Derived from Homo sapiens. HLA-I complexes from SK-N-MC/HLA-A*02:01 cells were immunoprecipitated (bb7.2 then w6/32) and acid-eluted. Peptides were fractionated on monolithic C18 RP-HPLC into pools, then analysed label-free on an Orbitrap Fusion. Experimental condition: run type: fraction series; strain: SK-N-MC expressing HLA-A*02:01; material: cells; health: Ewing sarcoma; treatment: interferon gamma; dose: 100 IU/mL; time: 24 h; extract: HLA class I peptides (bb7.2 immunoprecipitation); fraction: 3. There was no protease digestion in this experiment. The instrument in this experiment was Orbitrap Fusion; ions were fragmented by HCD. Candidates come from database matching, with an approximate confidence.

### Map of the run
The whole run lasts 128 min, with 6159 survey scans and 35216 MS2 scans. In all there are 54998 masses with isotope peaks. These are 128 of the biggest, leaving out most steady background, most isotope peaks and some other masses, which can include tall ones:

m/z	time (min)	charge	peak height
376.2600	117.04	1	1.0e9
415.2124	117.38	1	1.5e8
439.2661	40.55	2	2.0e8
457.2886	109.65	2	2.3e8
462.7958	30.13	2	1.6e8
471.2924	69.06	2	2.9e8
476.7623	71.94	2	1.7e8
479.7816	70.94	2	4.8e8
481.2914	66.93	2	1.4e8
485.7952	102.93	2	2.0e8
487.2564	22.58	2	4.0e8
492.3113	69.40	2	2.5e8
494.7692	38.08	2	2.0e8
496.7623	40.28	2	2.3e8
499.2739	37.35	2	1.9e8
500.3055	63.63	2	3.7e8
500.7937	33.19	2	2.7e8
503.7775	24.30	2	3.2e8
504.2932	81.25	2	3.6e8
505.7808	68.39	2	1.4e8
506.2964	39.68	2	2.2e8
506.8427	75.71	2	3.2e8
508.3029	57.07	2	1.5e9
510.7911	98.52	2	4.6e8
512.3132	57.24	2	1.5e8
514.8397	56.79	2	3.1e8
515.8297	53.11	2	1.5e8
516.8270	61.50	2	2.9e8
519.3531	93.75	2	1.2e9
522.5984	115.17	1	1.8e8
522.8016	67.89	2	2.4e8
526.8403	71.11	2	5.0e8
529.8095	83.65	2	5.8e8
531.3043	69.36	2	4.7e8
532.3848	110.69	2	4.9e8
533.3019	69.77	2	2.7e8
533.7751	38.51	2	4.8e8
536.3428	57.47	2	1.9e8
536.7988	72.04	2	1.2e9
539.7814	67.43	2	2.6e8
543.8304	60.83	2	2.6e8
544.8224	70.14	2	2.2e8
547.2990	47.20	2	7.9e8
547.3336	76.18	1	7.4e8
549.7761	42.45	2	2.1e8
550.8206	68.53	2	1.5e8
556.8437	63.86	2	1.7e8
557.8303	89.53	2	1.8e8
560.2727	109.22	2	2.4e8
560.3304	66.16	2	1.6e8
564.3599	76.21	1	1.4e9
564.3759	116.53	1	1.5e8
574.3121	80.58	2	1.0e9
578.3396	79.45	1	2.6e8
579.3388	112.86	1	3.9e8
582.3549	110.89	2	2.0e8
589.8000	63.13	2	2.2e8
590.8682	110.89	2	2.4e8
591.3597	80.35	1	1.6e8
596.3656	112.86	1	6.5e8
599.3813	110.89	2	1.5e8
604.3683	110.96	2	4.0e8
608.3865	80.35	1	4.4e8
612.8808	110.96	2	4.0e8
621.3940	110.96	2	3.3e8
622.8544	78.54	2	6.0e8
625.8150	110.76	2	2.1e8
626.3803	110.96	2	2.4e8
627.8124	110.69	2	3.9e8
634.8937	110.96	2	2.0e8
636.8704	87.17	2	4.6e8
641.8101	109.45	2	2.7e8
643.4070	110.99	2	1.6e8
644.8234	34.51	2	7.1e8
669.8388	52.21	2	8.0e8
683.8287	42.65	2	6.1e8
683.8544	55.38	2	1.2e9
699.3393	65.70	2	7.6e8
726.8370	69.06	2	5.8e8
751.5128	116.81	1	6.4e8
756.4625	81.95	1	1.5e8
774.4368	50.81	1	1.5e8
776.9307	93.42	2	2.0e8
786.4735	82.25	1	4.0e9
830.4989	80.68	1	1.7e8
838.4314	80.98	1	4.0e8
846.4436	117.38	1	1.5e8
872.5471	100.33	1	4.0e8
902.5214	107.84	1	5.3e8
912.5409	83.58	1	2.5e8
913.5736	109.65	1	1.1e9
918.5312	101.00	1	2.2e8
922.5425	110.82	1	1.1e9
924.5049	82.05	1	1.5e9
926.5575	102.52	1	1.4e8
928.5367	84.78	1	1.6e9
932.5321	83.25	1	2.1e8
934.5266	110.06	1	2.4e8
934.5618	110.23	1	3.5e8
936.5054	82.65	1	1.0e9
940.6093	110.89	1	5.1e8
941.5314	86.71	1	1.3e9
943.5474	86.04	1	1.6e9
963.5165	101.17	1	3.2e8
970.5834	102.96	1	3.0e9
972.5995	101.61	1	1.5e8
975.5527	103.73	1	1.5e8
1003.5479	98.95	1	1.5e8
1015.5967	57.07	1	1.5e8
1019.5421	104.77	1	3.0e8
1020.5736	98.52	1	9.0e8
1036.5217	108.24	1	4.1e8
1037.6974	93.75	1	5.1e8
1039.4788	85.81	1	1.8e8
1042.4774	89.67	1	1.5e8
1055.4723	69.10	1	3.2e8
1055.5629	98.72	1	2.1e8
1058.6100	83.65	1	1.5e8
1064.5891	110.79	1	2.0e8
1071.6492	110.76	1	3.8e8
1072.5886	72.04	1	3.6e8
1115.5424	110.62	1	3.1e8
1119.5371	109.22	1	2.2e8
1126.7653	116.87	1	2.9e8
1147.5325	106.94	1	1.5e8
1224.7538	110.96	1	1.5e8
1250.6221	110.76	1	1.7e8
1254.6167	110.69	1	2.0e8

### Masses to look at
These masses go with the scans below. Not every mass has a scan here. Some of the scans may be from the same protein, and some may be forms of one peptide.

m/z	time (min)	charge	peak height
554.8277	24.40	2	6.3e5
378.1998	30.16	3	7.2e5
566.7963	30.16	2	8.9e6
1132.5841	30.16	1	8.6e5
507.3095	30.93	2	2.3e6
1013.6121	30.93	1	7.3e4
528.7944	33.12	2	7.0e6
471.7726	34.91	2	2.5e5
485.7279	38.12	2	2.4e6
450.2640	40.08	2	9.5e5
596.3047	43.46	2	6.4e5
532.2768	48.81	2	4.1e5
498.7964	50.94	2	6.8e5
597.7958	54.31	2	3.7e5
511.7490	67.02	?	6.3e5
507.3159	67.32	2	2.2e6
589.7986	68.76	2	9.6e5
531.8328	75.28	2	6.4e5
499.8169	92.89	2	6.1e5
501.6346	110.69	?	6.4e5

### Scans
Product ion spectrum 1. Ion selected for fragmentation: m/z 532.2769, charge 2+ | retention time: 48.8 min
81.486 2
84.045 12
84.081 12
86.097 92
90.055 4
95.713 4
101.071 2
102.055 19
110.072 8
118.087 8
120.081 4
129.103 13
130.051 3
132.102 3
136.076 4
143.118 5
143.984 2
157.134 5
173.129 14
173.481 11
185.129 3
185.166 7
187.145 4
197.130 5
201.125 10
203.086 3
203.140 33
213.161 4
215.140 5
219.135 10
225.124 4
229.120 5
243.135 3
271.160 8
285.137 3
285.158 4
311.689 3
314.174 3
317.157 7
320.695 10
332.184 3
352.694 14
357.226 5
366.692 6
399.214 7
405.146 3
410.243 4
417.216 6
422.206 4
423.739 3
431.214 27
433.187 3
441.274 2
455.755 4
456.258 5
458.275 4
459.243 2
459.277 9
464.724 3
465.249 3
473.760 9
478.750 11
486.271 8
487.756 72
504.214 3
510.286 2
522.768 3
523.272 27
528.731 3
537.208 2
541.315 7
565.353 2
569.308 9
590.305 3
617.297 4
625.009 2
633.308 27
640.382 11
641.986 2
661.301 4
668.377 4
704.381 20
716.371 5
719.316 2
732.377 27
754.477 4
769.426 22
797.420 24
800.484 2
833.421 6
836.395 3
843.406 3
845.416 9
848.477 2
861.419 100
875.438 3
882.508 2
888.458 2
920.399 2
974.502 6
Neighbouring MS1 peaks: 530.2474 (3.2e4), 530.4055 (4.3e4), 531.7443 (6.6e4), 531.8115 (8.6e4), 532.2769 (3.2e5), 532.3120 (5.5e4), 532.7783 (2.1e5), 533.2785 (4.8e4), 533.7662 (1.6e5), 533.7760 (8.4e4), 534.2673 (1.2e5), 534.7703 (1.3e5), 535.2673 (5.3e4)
Top candidate: SLREM(+15.99)VELA
Certainty: 99%
Peak annotations: 84.05 = immonium E-H2O; 86.10 = immonium L/I; 90.06 = y1; 102.06 = immonium E; 173.13 = a2; 185.13 = y2-H2O; 201.13 = b2; 203.14 = y2; 215.14 = internal EL-CO; 225.12 = internal EL-H2O; 229.12 = internal VE; 243.14 = internal EL; 314.17 = y3-H2O; 317.16 = b5²⁺; 332.18 = y3; 357.23 = b3; 366.69 = b6²⁺; 422.21 = b7-H2O²⁺; 431.21 = b7²⁺; 433.19 = internal REM(+15.99); 458.28 = a4; 478.75 = b8-H2O²⁺; 486.27 = b4; 487.76 = b8²⁺; 523.27 = parent-H2O²⁺; 569.31 = b5-CH4SO; 633.31 = b5; 668.38 = b6-CH4SO; 704.38 = a6; 732.38 = b6; 797.42 = b7-CH4SO; 833.42 = a7; 843.41 = b7-H2O; 861.42 = b7; 974.50 = b8

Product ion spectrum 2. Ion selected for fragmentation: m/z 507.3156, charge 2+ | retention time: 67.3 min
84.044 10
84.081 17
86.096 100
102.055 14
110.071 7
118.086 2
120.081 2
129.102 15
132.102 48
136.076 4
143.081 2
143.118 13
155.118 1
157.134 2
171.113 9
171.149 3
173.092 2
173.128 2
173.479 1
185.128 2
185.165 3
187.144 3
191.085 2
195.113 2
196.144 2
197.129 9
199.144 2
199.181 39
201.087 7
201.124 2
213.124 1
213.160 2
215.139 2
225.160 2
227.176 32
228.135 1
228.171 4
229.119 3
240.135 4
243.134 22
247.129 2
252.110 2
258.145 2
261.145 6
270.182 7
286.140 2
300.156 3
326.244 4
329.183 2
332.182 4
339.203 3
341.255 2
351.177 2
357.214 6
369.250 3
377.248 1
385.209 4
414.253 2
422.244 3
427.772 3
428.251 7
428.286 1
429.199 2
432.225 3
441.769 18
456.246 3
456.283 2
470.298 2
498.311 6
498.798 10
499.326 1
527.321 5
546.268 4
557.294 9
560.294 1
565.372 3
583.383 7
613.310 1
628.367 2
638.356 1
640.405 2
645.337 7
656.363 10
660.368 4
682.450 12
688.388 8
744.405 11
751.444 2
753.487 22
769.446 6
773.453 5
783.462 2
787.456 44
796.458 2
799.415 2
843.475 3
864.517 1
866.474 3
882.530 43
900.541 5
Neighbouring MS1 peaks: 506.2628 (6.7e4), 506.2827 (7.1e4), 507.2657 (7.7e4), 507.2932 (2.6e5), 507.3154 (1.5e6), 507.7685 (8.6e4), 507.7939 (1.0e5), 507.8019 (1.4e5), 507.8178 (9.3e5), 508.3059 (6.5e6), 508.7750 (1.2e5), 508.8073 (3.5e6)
Top candidate: LLVKEVAEL
Certainty: 99%
Peak annotations: 84.04 = immonium E-H2O; 84.08 = immonium K-NH3; 86.10 = immonium L/I; 102.06 = immonium E; 132.10 = y1; 173.09 = internal AE-CO; 185.17 = internal LV-CO; 199.18 = a2; 201.09 = internal AE; 201.12 = internal EV-CO; 213.16 = internal LV; 227.18 = b2; 228.17 = internal VK; 229.12 = internal EV; 240.14 = internal KE-H2O; 243.13 = y2-H2O; 258.15 = internal KE; 261.15 = y2; 300.16 = internal EVA; 326.24 = b3; 332.18 = y3; 339.20 = internal VKE-H2O; 341.26 = internal LVK; 357.21 = internal VKE; 377.25 = b7²⁺; 428.25 = internal KEVA; 429.20 = internal EVAE; 441.77 = b8²⁺; 456.28 = internal VKEV; 470.30 = internal LVKE; 498.31 = parent-H2O²⁺; 498.80 = parent-NH3²⁺; 560.29 = y5; 565.37 = b5-H2O; 583.38 = b5; 682.45 = b6; 688.39 = y6; 753.49 = b7; 769.45 = y7-H2O; 787.46 = y7; 864.52 = b8-H2O; 882.53 = b8; 900.54 = y8
Probable co-eluting peptide: GLVVVNHYL (2+), giving 171.11 = b2; 270.18 = b3; 369.25 = b4; 432.23 = y3; 546.27 = y4; 645.34 = y5; 744.41 = y6; 843.48 = y7

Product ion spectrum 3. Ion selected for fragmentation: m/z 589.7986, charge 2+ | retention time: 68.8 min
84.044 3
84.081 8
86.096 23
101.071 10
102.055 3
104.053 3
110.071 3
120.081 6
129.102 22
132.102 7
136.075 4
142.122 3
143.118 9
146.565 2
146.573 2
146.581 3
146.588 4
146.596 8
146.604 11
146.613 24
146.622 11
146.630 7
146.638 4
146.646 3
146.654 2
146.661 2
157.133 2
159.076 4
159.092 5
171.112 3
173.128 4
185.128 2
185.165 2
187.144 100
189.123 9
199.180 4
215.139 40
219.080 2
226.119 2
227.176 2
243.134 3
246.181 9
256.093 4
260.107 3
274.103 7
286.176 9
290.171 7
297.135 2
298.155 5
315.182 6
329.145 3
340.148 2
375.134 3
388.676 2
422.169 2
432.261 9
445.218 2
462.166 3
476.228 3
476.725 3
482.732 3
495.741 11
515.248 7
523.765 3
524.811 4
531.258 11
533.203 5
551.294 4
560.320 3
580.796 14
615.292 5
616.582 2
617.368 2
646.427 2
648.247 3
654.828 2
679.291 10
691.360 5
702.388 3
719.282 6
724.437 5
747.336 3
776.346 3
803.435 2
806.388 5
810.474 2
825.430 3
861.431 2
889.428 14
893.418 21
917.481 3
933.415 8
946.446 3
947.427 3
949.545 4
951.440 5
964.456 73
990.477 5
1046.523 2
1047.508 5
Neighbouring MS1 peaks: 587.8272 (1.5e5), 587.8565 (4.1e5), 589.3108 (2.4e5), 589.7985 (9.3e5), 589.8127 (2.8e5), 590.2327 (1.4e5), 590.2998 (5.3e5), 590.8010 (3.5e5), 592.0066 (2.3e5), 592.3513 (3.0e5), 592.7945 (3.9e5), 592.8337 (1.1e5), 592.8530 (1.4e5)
Top candidate: TLASDMQWKV
Certainty: 99%
Peak annotations: 84.04 = immonium Q-NH3; 84.08 = immonium K-NH3; 86.10 = immonium L/I; 101.07 = immonium Q; 104.05 = immonium M; 157.13 = internal LA-CO; 159.08 = internal AS; 159.09 = immonium W; 185.13 = internal LA; 187.14 = a2; 215.14 = b2; 246.18 = y2; 256.09 = internal ASD-H2O; 260.11 = internal MQ; 274.10 = internal ASD; 286.18 = b3; 315.18 = internal WK; 375.13 = internal DMQ; 432.26 = y3; 462.17 = internal SDMQ; 482.73 = y8²⁺; 531.26 = b9²⁺; 560.32 = y4; 580.80 = parent-H2O²⁺; 691.36 = y5; 747.34 = b7; 806.39 = y6; 893.42 = y7; 933.42 = b8; 946.45 = y8-H2O; 947.43 = y8-NH3; 964.46 = y8
Probable co-eluting peptide: KMLESITNEL (2+), giving 132.10 = y1; 702.39 = b6; 803.44 = b7; 917.48 = b8; 1046.52 = b9

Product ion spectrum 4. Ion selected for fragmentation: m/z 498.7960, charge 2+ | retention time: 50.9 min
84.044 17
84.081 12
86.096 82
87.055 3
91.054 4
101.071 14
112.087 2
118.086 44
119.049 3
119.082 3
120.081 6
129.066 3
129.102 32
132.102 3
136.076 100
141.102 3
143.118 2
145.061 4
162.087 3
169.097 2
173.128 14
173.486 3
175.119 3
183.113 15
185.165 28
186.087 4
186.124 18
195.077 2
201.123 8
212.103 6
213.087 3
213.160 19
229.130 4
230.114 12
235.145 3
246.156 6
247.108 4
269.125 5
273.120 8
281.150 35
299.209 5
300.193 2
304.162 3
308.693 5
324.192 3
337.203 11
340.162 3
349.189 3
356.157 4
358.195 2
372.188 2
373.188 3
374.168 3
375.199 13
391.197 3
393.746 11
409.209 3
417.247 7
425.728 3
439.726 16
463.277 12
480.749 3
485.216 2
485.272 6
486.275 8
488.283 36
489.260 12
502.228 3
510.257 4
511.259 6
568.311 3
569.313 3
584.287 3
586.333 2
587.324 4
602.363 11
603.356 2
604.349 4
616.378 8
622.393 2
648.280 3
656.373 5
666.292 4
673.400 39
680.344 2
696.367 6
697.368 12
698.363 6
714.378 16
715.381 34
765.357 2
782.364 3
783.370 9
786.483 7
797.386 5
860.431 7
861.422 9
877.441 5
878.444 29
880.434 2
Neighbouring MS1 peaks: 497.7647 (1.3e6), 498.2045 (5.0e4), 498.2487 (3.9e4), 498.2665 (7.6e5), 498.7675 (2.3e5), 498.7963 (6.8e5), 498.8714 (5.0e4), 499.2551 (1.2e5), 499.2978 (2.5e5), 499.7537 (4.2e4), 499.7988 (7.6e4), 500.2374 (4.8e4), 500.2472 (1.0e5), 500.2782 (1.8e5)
Top candidate: (-17.03)-QVLGKIERA
Certainty: 99%
Peak annotations: 84.04 = a1; 84.08 = immonium K-NH3; 86.10 = immonium L/I; 101.07 = immonium Q; 112.09 = immonium R-NH3; 183.11 = a2; 229.13 = y2-NH3; 246.16 = y2; 299.21 = internal LGK; 308.69 = y5²⁺; 324.19 = b3; 337.20 = y6²⁺; 375.20 = y3; 393.75 = y7²⁺; 488.28 = y4; 616.38 = y5; 622.39 = b6; 656.37 = y6-NH3; 673.40 = y6; 786.48 = y7
Probable co-eluting peptide: VLSGQTQYV (2+), giving 118.09 = y1; 213.16 = b2; 281.15 = y2; 300.19 = b3; 409.21 = y3; 485.27 = b5; 510.26 = y4; 714.38 = b7; 782.36 = y7; 877.44 = b8

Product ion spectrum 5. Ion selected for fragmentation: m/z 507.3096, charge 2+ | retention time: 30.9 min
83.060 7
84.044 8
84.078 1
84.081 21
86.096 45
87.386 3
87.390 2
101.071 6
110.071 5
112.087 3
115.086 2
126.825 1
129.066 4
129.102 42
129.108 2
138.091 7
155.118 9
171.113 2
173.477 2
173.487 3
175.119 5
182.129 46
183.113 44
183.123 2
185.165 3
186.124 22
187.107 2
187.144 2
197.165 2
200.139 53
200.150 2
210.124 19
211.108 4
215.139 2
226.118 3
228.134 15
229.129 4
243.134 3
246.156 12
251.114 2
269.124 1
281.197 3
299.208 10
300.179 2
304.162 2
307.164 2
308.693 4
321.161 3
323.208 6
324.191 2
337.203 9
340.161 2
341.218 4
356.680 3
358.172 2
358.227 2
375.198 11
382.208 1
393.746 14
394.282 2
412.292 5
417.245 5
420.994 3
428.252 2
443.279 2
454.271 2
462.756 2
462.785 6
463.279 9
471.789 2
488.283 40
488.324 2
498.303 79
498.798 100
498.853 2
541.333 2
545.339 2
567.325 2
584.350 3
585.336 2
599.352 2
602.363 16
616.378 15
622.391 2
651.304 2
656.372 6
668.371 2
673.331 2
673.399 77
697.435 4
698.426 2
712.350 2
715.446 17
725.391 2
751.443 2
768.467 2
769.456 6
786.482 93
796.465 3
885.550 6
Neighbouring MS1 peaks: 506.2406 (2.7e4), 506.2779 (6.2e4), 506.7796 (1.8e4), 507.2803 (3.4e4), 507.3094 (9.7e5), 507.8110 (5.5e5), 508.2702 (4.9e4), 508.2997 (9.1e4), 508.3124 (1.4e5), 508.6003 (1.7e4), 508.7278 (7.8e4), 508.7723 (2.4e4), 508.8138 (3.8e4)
Against scan 4, this peptide measures about 17.03 Da heavier. The peaks in common include scan 4's y3, y4, y5, y5²⁺, y6, y6²⁺, y7 and y7²⁺. Shifted by that mass: scan 4's b3 to 341.22.
Top candidate: QVLGKIERA
Certainty: 99%
Peak annotations: 84.04 = immonium E-H2O; 84.08 = immonium K-NH3; 86.10 = immonium L/I; 101.07 = a1; 112.09 = immonium R-NH3; 171.11 = internal LG; 186.12 = internal GK; 200.14 = a2; 210.12 = b2-H2O; 211.11 = b2-NH3; 215.14 = internal IE-CO; 228.13 = b2; 229.13 = y2-NH3; 243.13 = internal IE; 246.16 = y2; 299.21 = internal LGK; 300.18 = y5-NH3²⁺; 308.69 = y5²⁺; 323.21 = b3-H2O; 324.19 = b3-NH3; 337.20 = y6²⁺; 341.22 = b3; 358.17 = y3-NH3; 375.20 = y3; 393.75 = y7²⁺; 412.29 = internal LGKI; 428.25 = internal GKIE; 443.28 = y8²⁺; 454.27 = b8-NH3²⁺; 462.79 = b8²⁺; 488.28 = y4; 498.30 = parent-H2O²⁺; 498.80 = parent-NH3²⁺; 599.35 = y5-NH3; 616.38 = y5; 622.39 = b6-NH3; 656.37 = y6-NH3; 673.40 = y6; 768.47 = b7; 769.46 = y7-NH3; 786.48 = y7; 885.55 = y8

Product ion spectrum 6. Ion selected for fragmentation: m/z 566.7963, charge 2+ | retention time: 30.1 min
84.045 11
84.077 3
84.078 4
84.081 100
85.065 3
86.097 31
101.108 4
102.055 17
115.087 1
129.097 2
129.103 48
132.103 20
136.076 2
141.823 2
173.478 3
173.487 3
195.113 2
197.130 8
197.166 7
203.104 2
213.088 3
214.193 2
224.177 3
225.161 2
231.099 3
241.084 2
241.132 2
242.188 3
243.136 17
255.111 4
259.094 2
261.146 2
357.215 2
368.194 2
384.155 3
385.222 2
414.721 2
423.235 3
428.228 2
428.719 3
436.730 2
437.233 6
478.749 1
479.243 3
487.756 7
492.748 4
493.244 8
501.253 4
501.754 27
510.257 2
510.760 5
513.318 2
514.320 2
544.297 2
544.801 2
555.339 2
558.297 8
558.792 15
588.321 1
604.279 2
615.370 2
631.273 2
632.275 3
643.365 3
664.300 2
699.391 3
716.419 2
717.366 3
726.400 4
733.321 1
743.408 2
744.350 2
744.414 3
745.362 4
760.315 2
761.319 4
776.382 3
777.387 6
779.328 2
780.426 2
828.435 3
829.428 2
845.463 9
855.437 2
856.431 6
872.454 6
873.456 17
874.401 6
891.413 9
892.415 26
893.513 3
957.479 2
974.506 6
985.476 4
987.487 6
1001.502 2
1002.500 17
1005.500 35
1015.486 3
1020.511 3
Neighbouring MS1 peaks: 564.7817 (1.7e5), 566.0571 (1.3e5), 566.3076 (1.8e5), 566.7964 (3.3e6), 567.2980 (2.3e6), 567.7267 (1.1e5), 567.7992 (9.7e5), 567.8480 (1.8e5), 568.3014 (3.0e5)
Top candidate: KLDRETEEL
Certainty: 99%
Peak annotations: 84.05 = immonium E-H2O; 84.08 = immonium K-NH3; 86.10 = immonium L/I; 101.11 = a1; 102.06 = immonium E; 132.10 = y1; 214.19 = a2; 224.18 = b2-H2O; 225.16 = b2-NH3; 242.19 = b2; 243.14 = y2-H2O; 261.15 = y2; 357.22 = b3; 436.73 = b7²⁺; 501.25 = b8²⁺; 513.32 = b4; 743.41 = b6; 776.38 = y6; 872.45 = b7; 891.41 = y7; 1001.50 = b8

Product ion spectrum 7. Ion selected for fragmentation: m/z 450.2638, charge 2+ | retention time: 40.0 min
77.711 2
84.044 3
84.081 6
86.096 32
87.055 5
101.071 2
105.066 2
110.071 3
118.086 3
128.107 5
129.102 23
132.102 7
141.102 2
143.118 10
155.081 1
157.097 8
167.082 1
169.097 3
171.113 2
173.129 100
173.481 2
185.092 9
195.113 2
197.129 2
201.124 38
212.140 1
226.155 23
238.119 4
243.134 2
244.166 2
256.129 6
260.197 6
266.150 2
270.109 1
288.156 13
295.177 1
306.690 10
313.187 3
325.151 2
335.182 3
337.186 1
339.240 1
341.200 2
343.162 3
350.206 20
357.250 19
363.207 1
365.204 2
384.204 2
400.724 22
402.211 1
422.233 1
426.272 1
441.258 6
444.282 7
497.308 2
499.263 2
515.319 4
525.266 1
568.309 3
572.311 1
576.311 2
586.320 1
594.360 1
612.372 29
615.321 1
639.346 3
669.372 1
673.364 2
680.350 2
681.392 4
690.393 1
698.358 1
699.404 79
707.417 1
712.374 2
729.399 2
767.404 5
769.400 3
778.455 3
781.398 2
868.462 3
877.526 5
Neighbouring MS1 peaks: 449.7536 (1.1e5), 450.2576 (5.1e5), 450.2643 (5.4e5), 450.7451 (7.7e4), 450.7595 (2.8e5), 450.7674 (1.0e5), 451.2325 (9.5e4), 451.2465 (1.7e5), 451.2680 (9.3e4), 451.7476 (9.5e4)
Top candidate: SISPASPKI
Certainty: 99%
Peak annotations: 84.08 = immonium K-NH3; 86.10 = immonium L/I; 132.10 = y1; 141.10 = internal PA-CO; 157.10 = internal SP-CO; 167.08 = internal SP-H2O; 169.10 = internal PA; 173.13 = a2; 185.09 = internal SP; 201.12 = b2; 226.16 = internal PK; 238.12 = internal SPA-H2O; 256.13 = internal SPA; 260.20 = y2; 288.16 = b3; 295.18 = internal SPK-H2O; 306.69 = y6²⁺; 313.19 = internal SPK; 339.24 = y3-H2O; 341.20 = y7-H2O²⁺; 343.16 = internal SPAS; 350.21 = y7²⁺; 357.25 = y3; 426.27 = y4-H2O; 441.26 = parent-H2O²⁺; 444.28 = y4; 497.31 = y5-H2O; 515.32 = y5; 525.27 = b6-H2O; 594.36 = y6-H2O; 612.37 = y6; 681.39 = y7-H2O; 699.40 = y7

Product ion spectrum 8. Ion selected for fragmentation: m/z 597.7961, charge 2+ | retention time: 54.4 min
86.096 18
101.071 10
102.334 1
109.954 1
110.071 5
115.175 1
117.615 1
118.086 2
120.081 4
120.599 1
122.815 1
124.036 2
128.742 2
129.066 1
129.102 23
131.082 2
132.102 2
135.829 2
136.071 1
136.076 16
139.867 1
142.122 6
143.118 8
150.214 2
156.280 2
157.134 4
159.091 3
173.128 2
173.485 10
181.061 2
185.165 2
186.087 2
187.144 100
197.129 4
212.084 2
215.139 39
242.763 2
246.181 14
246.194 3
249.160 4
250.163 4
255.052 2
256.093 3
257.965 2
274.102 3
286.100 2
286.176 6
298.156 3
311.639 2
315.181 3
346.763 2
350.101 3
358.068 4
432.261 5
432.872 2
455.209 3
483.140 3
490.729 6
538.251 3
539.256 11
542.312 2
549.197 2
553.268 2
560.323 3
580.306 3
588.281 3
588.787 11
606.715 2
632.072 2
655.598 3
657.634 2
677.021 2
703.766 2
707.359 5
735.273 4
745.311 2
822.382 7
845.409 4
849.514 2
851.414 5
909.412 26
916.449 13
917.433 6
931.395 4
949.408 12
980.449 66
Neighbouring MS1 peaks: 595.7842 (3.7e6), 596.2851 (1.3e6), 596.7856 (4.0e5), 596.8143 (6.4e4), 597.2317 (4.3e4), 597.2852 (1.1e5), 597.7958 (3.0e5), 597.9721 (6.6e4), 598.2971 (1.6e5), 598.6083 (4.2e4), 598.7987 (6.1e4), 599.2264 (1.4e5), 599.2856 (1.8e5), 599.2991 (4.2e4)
Compared with scan 3, the neutral mass is about 16.00 Da heavier. Recurring here: that scan's b2, b3, y2, y3 and y4. Shifted by that mass, divided by the ion's charge: that scan's b8 to 949.41, b9²⁺ to 539.26, y5 to 707.36, y6 to 822.38, y7 to 909.41.
Top candidate: TLASDM(+15.99)QWKV
Certainty: 99%
Peak annotations: 86.10 = immonium L/I; 101.07 = immonium Q; 118.09 = y1; 159.09 = immonium W; 187.14 = a2; 197.13 = b2-H2O; 215.14 = b2; 246.18 = y2; 256.09 = internal ASD-H2O; 274.10 = internal ASD; 286.18 = b3; 315.18 = internal WK; 350.10 = internal SDM(+15.99); 432.26 = y3; 455.21 = y7²⁺; 490.73 = y8²⁺; 539.26 = b9²⁺; 542.31 = y4-H2O; 560.32 = y4; 588.79 = parent-H2O²⁺; 707.36 = y5; 745.31 = b7-H2O; 822.38 = y6; 845.41 = y7-CH4SO; 909.41 = y7; 916.45 = y8-CH4SO; 931.40 = b8-H2O; 949.41 = b8; 980.45 = y8

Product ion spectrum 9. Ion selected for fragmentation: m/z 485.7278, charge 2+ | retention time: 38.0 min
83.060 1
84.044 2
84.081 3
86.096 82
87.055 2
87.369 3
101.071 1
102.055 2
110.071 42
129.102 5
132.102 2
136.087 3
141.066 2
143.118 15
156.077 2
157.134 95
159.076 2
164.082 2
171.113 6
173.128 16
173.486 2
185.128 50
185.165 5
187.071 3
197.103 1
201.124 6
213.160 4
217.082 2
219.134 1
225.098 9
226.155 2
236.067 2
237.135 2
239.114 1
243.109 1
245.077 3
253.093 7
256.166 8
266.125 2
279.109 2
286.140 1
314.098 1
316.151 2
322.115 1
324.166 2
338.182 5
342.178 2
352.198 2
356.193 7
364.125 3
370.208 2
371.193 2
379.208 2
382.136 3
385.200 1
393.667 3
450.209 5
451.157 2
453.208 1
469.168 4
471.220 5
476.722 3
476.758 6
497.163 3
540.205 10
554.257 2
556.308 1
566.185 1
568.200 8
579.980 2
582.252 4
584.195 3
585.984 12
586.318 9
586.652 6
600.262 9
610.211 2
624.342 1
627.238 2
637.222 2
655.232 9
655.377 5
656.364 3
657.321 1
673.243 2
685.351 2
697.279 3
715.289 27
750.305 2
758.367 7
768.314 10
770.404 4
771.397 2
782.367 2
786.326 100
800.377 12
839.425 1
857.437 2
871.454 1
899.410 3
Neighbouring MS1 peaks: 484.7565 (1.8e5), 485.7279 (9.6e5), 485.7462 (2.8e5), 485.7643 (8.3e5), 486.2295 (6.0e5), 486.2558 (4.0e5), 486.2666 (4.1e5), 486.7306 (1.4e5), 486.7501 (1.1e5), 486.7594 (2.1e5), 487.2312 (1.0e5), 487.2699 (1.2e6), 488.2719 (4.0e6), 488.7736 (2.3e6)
Top candidate: ALADEDHSL
Certainty: 99%
Peak annotations: 84.04 = immonium E-H2O; 86.10 = immonium L/I; 102.06 = immonium E; 110.07 = immonium H; 132.10 = y1; 157.13 = a2; 159.08 = internal AD-CO; 185.13 = b2; 187.07 = internal AD; 197.10 = internal HS-CO; 201.12 = y2-H2O; 217.08 = internal DE-CO; 219.13 = y2; 225.10 = internal HS; 245.08 = internal DE; 253.09 = internal DH; 256.17 = b3; 338.18 = y3-H2O; 356.19 = y3; 364.13 = internal EDH-H2O; 371.19 = b4; 382.14 = internal EDH; 393.67 = y7²⁺; 450.21 = y8²⁺; 453.21 = y4-H2O; 469.17 = internal EDHS; 471.22 = y4; 476.72 = parent-H2O²⁺; 497.16 = internal DEDH; 582.25 = y5-H2O; 600.26 = y5; 697.28 = y6-H2O; 715.29 = y6; 768.31 = y7-H2O; 786.33 = y7; 899.41 = y8
Probable co-eluting peptide: AVDESVHTL (2+), giving 171.11 = b2; 286.14 = b3; 370.21 = y3; 556.31 = y5; 685.35 = y6; 800.38 = y7

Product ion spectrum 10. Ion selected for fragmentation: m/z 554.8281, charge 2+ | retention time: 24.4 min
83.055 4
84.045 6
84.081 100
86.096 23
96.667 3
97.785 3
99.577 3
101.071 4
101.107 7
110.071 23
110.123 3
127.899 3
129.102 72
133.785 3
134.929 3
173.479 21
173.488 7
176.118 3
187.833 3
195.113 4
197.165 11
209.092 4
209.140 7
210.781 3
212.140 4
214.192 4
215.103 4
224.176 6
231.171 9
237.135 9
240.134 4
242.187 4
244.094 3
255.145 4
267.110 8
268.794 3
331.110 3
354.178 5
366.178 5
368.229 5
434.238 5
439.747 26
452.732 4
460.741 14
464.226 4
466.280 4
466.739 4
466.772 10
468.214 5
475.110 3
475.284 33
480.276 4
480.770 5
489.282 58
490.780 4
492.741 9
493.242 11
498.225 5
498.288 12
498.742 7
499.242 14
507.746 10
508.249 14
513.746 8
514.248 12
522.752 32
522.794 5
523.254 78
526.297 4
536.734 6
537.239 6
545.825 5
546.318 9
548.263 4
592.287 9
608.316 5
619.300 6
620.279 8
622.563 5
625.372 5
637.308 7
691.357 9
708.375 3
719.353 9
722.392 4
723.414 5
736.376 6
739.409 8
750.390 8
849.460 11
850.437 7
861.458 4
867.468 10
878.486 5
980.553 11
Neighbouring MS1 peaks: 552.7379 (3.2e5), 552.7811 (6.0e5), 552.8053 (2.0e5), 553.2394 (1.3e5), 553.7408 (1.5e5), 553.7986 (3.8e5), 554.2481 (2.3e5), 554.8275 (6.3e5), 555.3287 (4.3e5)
Top candidate: KLQNKEHVI
Certainty: 99%
Peak annotations: 84.05 = immonium E-H2O; 84.08 = immonium K-NH3; 86.10 = immonium L/I; 101.07 = immonium Q; 101.11 = a1; 110.07 = immonium H; 214.19 = a2; 224.18 = b2-H2O; 231.17 = y2; 240.13 = y4-H2O²⁺; 242.19 = b2; 366.18 = internal EHV; 368.23 = y3; 434.24 = y7²⁺; 439.75 = b7²⁺; 466.28 = b4-H2O; 480.28 = b8-H2O²⁺; 480.77 = b8-NH3²⁺; 489.28 = b8²⁺; 490.78 = y8²⁺; 545.83 = parent-H2O²⁺; 546.32 = parent-NH3²⁺; 625.37 = y5; 722.39 = y6-NH3; 723.41 = b6-H2O; 739.41 = y6; 849.46 = y7-H2O; 850.44 = y7-NH3; 861.46 = b7-NH3; 867.47 = y7; 878.49 = b7; 980.55 = y8

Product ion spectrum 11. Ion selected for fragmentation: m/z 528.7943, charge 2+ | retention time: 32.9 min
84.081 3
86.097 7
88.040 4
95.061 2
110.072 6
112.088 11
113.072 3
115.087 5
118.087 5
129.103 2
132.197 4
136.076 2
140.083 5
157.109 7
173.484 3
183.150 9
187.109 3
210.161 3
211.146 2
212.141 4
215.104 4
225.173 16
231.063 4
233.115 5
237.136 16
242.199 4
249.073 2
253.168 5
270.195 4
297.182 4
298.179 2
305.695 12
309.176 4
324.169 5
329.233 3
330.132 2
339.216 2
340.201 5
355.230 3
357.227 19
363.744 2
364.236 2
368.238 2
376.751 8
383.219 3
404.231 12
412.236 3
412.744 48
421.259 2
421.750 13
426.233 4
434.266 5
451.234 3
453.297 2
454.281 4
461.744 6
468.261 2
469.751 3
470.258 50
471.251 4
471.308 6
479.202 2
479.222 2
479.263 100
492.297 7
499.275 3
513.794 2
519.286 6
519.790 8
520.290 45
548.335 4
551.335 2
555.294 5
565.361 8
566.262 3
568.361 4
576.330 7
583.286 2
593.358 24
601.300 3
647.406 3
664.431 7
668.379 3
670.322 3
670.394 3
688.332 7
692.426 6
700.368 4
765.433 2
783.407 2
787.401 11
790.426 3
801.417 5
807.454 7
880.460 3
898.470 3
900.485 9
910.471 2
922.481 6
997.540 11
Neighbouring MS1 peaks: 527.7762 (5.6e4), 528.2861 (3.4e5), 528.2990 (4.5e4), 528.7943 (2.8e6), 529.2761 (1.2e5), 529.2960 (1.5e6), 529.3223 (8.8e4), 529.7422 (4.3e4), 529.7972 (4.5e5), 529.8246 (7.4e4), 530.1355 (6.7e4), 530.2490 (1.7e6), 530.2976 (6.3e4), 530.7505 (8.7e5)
Top candidate: RISPRVDDV
Certainty: 99%
Peak annotations: 86.10 = immonium L/I; 88.04 = immonium D; 112.09 = immonium R-NH3; 118.09 = y1; 215.10 = y2-H2O; 231.06 = internal DD; 233.12 = y2; 242.20 = a2; 253.17 = b2-NH3; 270.20 = b2; 297.18 = b5-NH3²⁺; 298.18 = internal ISP; 305.70 = b5²⁺; 329.23 = a3; 330.13 = y3-H2O; 339.22 = b3-H2O; 340.20 = b3-NH3; 355.23 = b6²⁺; 357.23 = b3; 404.23 = b7-NH3²⁺; 412.74 = b7²⁺; 454.28 = b4; 461.74 = b8-NH3²⁺; 468.26 = internal PRVD; 470.26 = b8²⁺; 519.79 = parent-H2O²⁺; 520.29 = parent-NH3²⁺; 583.29 = internal PRVDD; 593.36 = b5-NH3; 692.43 = b6-NH3; 700.37 = y6; 787.40 = y7; 807.45 = b7-NH3; 900.49 = y8; 922.48 = b8-NH3

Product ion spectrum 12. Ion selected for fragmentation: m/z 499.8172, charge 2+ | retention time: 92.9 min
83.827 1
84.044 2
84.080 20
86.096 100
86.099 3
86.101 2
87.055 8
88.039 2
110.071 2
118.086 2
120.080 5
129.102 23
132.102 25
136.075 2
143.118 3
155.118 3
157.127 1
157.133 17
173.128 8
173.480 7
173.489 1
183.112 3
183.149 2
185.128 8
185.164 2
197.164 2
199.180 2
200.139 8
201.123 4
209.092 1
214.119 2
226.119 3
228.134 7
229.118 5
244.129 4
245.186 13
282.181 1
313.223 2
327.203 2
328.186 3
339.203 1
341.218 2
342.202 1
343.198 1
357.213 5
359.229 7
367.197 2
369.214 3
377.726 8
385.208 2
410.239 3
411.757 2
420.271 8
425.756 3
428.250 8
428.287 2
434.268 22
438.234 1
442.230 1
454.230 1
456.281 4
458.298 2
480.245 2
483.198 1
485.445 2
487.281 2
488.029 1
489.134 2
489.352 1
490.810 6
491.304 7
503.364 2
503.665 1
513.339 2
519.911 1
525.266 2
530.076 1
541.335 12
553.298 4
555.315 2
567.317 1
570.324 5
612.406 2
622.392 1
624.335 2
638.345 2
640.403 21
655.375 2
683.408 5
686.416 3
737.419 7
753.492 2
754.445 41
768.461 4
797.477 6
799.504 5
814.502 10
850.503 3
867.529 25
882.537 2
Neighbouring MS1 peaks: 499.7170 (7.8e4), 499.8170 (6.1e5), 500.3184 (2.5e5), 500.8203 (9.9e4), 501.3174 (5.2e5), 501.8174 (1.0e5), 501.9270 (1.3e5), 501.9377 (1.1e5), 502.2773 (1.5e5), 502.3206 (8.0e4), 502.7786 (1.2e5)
Top candidate: ALKDLVNLI
Certainty: 99%
Peak annotations: 84.08 = immonium K-NH3; 86.10 = immonium L/I; 87.06 = immonium N; 88.04 = immonium D; 132.10 = y1; 157.13 = a2; 185.13 = b2; 200.14 = internal NL-CO; 201.12 = internal DL-CO; 214.12 = internal VN; 228.13 = internal NL; 229.12 = internal DL; 244.13 = internal KD; 245.19 = y2; 313.22 = b3; 327.20 = internal LVN; 328.19 = internal DLV; 341.22 = y3-H2O; 342.20 = y3-NH3; 357.21 = internal LKD; 359.23 = y3; 369.21 = b7-NH3²⁺; 377.73 = b7²⁺; 410.24 = b4-H2O; 425.76 = b8-NH3²⁺; 428.25 = b4; 434.27 = b8²⁺; 442.23 = internal DLVN; 456.28 = internal KDLV; 458.30 = y4; 490.81 = parent-H2O²⁺; 491.30 = parent-NH3²⁺; 513.34 = a5; 541.34 = b5; 612.41 = a6; 622.39 = b6-H2O; 640.40 = b6; 737.42 = b7-NH3; 754.45 = b7; 797.48 = y7-NH3; 814.50 = y7; 850.50 = b8-NH3; 867.53 = b8

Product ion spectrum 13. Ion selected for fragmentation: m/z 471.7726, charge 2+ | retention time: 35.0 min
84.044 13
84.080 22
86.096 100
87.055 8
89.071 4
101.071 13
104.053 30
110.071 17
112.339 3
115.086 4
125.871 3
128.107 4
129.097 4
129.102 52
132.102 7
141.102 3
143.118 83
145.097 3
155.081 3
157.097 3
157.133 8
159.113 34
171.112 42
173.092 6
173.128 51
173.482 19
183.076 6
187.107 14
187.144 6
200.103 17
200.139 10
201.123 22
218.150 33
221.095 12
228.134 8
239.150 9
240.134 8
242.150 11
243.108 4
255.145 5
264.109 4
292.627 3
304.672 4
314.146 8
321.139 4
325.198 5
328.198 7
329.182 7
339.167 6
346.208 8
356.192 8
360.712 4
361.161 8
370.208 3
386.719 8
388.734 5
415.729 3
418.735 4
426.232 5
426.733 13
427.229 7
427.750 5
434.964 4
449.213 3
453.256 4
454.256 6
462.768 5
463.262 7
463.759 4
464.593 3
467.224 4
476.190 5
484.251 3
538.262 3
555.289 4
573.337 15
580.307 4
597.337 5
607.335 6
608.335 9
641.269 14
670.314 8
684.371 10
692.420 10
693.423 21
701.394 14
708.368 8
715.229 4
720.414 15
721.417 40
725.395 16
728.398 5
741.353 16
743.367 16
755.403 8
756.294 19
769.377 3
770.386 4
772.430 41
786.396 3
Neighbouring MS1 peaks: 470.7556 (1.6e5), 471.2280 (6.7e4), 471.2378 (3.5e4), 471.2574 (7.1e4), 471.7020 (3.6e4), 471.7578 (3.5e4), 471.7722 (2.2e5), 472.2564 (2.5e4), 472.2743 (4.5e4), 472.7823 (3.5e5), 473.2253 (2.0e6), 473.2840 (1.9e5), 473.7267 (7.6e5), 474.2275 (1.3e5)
Top candidate: GLAQNLQKA
Certainty: 99%
Peak annotations: 84.04 = immonium Q-NH3; 84.08 = immonium K-NH3; 86.10 = immonium L/I; 87.06 = immonium N; 101.07 = immonium Q; 143.12 = a2; 171.11 = b2; 200.14 = y2-H2O; 201.12 = y2-NH3; 218.15 = y2; 242.15 = b3; 314.15 = internal AQN; 328.20 = y3-H2O; 329.18 = y3-NH3; 346.21 = y3; 356.19 = internal QNL; 370.21 = b4; 386.72 = y7²⁺; 418.74 = b8-NH3²⁺; 427.23 = internal LAQN; 462.77 = parent-H2O²⁺; 463.26 = parent-NH3²⁺; 467.22 = b5-NH3; 484.25 = b5; 573.34 = y5; 580.31 = b6-NH3; 597.34 = b6; 684.37 = y6-NH3; 701.39 = y6; 708.37 = b7-NH3; 725.40 = b7; 755.40 = y7-NH3; 772.43 = y7

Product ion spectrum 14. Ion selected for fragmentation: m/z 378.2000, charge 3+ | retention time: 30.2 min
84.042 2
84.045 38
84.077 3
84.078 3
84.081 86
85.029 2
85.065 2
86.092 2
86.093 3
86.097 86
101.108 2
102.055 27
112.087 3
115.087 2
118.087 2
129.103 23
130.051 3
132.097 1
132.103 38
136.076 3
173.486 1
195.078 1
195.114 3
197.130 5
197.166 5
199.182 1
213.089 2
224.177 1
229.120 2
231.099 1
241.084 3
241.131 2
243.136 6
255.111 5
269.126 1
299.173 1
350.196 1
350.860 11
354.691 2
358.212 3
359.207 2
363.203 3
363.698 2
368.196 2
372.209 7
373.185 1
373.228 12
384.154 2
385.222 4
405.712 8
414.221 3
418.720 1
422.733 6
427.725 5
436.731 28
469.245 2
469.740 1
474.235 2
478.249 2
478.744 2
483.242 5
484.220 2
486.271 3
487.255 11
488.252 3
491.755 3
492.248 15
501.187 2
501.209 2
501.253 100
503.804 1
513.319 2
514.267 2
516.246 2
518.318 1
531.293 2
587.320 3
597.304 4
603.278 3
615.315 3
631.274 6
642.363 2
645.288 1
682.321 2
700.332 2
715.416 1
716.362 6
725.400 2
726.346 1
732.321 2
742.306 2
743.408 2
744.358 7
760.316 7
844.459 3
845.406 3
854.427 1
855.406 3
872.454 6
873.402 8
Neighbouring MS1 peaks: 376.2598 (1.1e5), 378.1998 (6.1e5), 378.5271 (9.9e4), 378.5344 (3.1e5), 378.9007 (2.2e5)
The same neutral mass as scan 6, at another charge and at about the same time. Recurring here: scan 6's b4, b6, b7, b7²⁺, b8²⁺ and y1.
Top candidate: KLDRETEEL
Certainty: 98%
Peak annotations: 84.05 = immonium E-H2O; 84.08 = immonium K-NH3; 86.10 = immonium L/I; 101.11 = a1; 102.06 = immonium E; 112.09 = immonium R-NH3; 132.10 = y1; 213.09 = internal ET-H2O; 224.18 = b2-H2O; 229.12 = internal LD; 231.10 = internal ET; 243.14 = y2-H2O; 363.20 = b6-H2O²⁺; 363.70 = b6-NH3²⁺; 372.21 = b6²⁺; 385.22 = internal LDR; 427.73 = b7-H2O²⁺; 436.73 = b7²⁺; 492.25 = b8-H2O²⁺; 501.25 = b8²⁺; 513.32 = b4; 514.27 = internal LDRE; 516.25 = internal RETE; 642.36 = b5; 715.42 = a6; 725.40 = b6-H2O; 743.41 = b6; 844.46 = a7; 872.45 = b7; 873.40 = y7-H2O

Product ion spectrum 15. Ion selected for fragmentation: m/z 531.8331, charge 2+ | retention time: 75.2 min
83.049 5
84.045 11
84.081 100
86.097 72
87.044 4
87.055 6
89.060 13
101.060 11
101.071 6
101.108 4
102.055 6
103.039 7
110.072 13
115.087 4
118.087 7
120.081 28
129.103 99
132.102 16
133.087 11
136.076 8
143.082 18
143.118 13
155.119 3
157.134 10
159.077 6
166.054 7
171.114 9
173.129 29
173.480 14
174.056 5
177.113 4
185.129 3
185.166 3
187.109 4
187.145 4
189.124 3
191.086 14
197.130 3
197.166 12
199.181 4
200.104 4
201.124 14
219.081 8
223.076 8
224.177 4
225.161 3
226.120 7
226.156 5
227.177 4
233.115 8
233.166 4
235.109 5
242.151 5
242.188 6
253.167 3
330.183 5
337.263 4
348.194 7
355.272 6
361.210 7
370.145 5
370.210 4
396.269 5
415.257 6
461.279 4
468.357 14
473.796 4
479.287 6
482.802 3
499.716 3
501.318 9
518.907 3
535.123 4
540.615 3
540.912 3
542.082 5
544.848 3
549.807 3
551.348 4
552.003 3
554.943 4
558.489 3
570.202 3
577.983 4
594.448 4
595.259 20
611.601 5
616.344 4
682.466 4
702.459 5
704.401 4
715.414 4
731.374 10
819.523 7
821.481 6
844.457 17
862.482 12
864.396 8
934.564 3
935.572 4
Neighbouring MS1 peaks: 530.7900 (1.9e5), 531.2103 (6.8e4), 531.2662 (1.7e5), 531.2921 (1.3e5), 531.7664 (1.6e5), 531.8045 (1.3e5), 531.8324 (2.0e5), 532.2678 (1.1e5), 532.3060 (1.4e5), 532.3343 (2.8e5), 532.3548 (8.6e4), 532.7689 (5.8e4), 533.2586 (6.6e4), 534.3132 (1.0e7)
Top candidate: KLLSFLKDV
Certainty: 99%
Peak annotations: 84.08 = immonium K-NH3; 86.10 = immonium L/I; 101.11 = a1; 118.09 = y1; 120.08 = immonium F; 224.18 = b2-H2O; 225.16 = b2-NH3; 233.12 = y2; 242.19 = b2; 337.26 = b3-H2O; 355.27 = b3; 361.21 = y3; 702.46 = b6; 821.48 = y7; 934.56 = y8
Probable co-eluting peptide: SMLDDLRNV (2+), giving 219.08 = b2; 501.32 = y4; 616.34 = y5; 731.37 = y6; 844.46 = y7

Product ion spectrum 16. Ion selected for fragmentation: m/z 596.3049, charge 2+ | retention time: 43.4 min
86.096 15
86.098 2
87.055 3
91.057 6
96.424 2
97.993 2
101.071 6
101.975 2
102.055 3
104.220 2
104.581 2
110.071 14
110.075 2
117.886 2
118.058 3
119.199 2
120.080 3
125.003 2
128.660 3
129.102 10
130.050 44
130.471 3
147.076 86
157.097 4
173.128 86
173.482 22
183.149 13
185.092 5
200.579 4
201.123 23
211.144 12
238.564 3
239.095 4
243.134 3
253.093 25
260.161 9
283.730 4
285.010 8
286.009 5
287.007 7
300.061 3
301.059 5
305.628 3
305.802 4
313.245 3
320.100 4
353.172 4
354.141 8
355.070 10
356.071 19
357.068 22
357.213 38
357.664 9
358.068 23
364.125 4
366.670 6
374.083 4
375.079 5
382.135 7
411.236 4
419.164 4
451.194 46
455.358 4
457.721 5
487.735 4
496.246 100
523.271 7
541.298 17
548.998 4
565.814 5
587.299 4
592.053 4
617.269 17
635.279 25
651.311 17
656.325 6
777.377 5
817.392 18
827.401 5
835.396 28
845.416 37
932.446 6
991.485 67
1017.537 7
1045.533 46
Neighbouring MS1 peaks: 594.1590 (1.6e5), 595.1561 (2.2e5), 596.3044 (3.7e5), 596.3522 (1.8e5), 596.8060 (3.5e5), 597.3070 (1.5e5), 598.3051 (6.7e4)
Top candidate: SLPTHDPSPLQ
Certainty: 99%
Peak annotations: 86.10 = immonium L/I; 101.07 = immonium Q; 110.07 = immonium H; 130.05 = y1-NH3; 147.08 = y1; 157.10 = internal PS-CO; 173.13 = a2; 183.15 = internal LP-CO; 185.09 = internal PS; 201.12 = b2; 211.14 = internal LP; 243.13 = y2-NH3; 253.09 = internal HD; 260.16 = y2; 354.14 = internal THD; 357.21 = y3; 451.19 = internal PTHD; 457.72 = b9-H2O²⁺; 487.74 = y9-NH3²⁺; 496.25 = y9²⁺; 523.27 = b10²⁺; 541.30 = y5; 587.30 = parent-H2O²⁺; 635.28 = internal PTHDPS; 651.31 = b6; 656.33 = y6; 817.39 = b8-H2O; 835.40 = b8; 932.45 = b9; 991.49 = y9; 1017.54 = a10; 1045.53 = b10

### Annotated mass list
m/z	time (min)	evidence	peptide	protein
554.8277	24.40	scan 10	KLQNKEHVI	RPL10
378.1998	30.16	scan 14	KLDRETEEL	EDF1
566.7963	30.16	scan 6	KLDRETEEL	EDF1
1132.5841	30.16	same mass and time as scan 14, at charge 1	KLDRETEEL	EDF1
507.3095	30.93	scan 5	QVLGKIERA	EDF1
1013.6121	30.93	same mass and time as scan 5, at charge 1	QVLGKIERA	EDF1
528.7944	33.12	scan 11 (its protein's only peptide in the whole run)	RISPRVDDV	TMEM98 (rests on one peptide)
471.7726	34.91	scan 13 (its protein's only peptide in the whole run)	GLAQNLQKA	ZGRF1 (rests on one peptide)
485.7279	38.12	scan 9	ALADEDHSL	WDFY3
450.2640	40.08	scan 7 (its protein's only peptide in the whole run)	SISPASPKI	ATXN2L (rests on one peptide)
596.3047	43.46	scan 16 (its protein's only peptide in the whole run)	SLPTHDPSPLQ	ERBB2 (rests on one peptide)
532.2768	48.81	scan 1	SLREM(+15.99)VELA	CPSF3
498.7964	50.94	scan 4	(-17.03)-QVLGKIERA	EDF1
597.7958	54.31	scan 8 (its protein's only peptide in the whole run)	TLASDM(+15.99)QWKV	PPP4R1 (rests on one peptide)
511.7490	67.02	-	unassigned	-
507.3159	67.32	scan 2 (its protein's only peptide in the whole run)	LLVKEVAEL	UBE2F (rests on one peptide)
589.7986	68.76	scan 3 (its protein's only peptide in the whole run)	TLASDMQWKV	PPP4R1 (rests on one peptide)
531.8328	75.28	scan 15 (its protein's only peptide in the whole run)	KLLSFLKDV	NDUFAF4 (rests on one peptide)
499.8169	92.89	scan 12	ALKDLVNLI	WDFY3
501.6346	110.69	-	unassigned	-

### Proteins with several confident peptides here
- Scans 4, 5, 6 and 14: 2 peptides of Endothelial differentiation-related factor 1 (EDF1, O60869). These scans cover residues 60-68 and 119-127 of its 148 residues.
- Scans 9 and 12: 2 peptides of WD repeat and FYVE domain-containing protein 3 (WDFY3, Q8IZQ1). These scans cover residues 331-339 and 911-919 of its 3526 residues.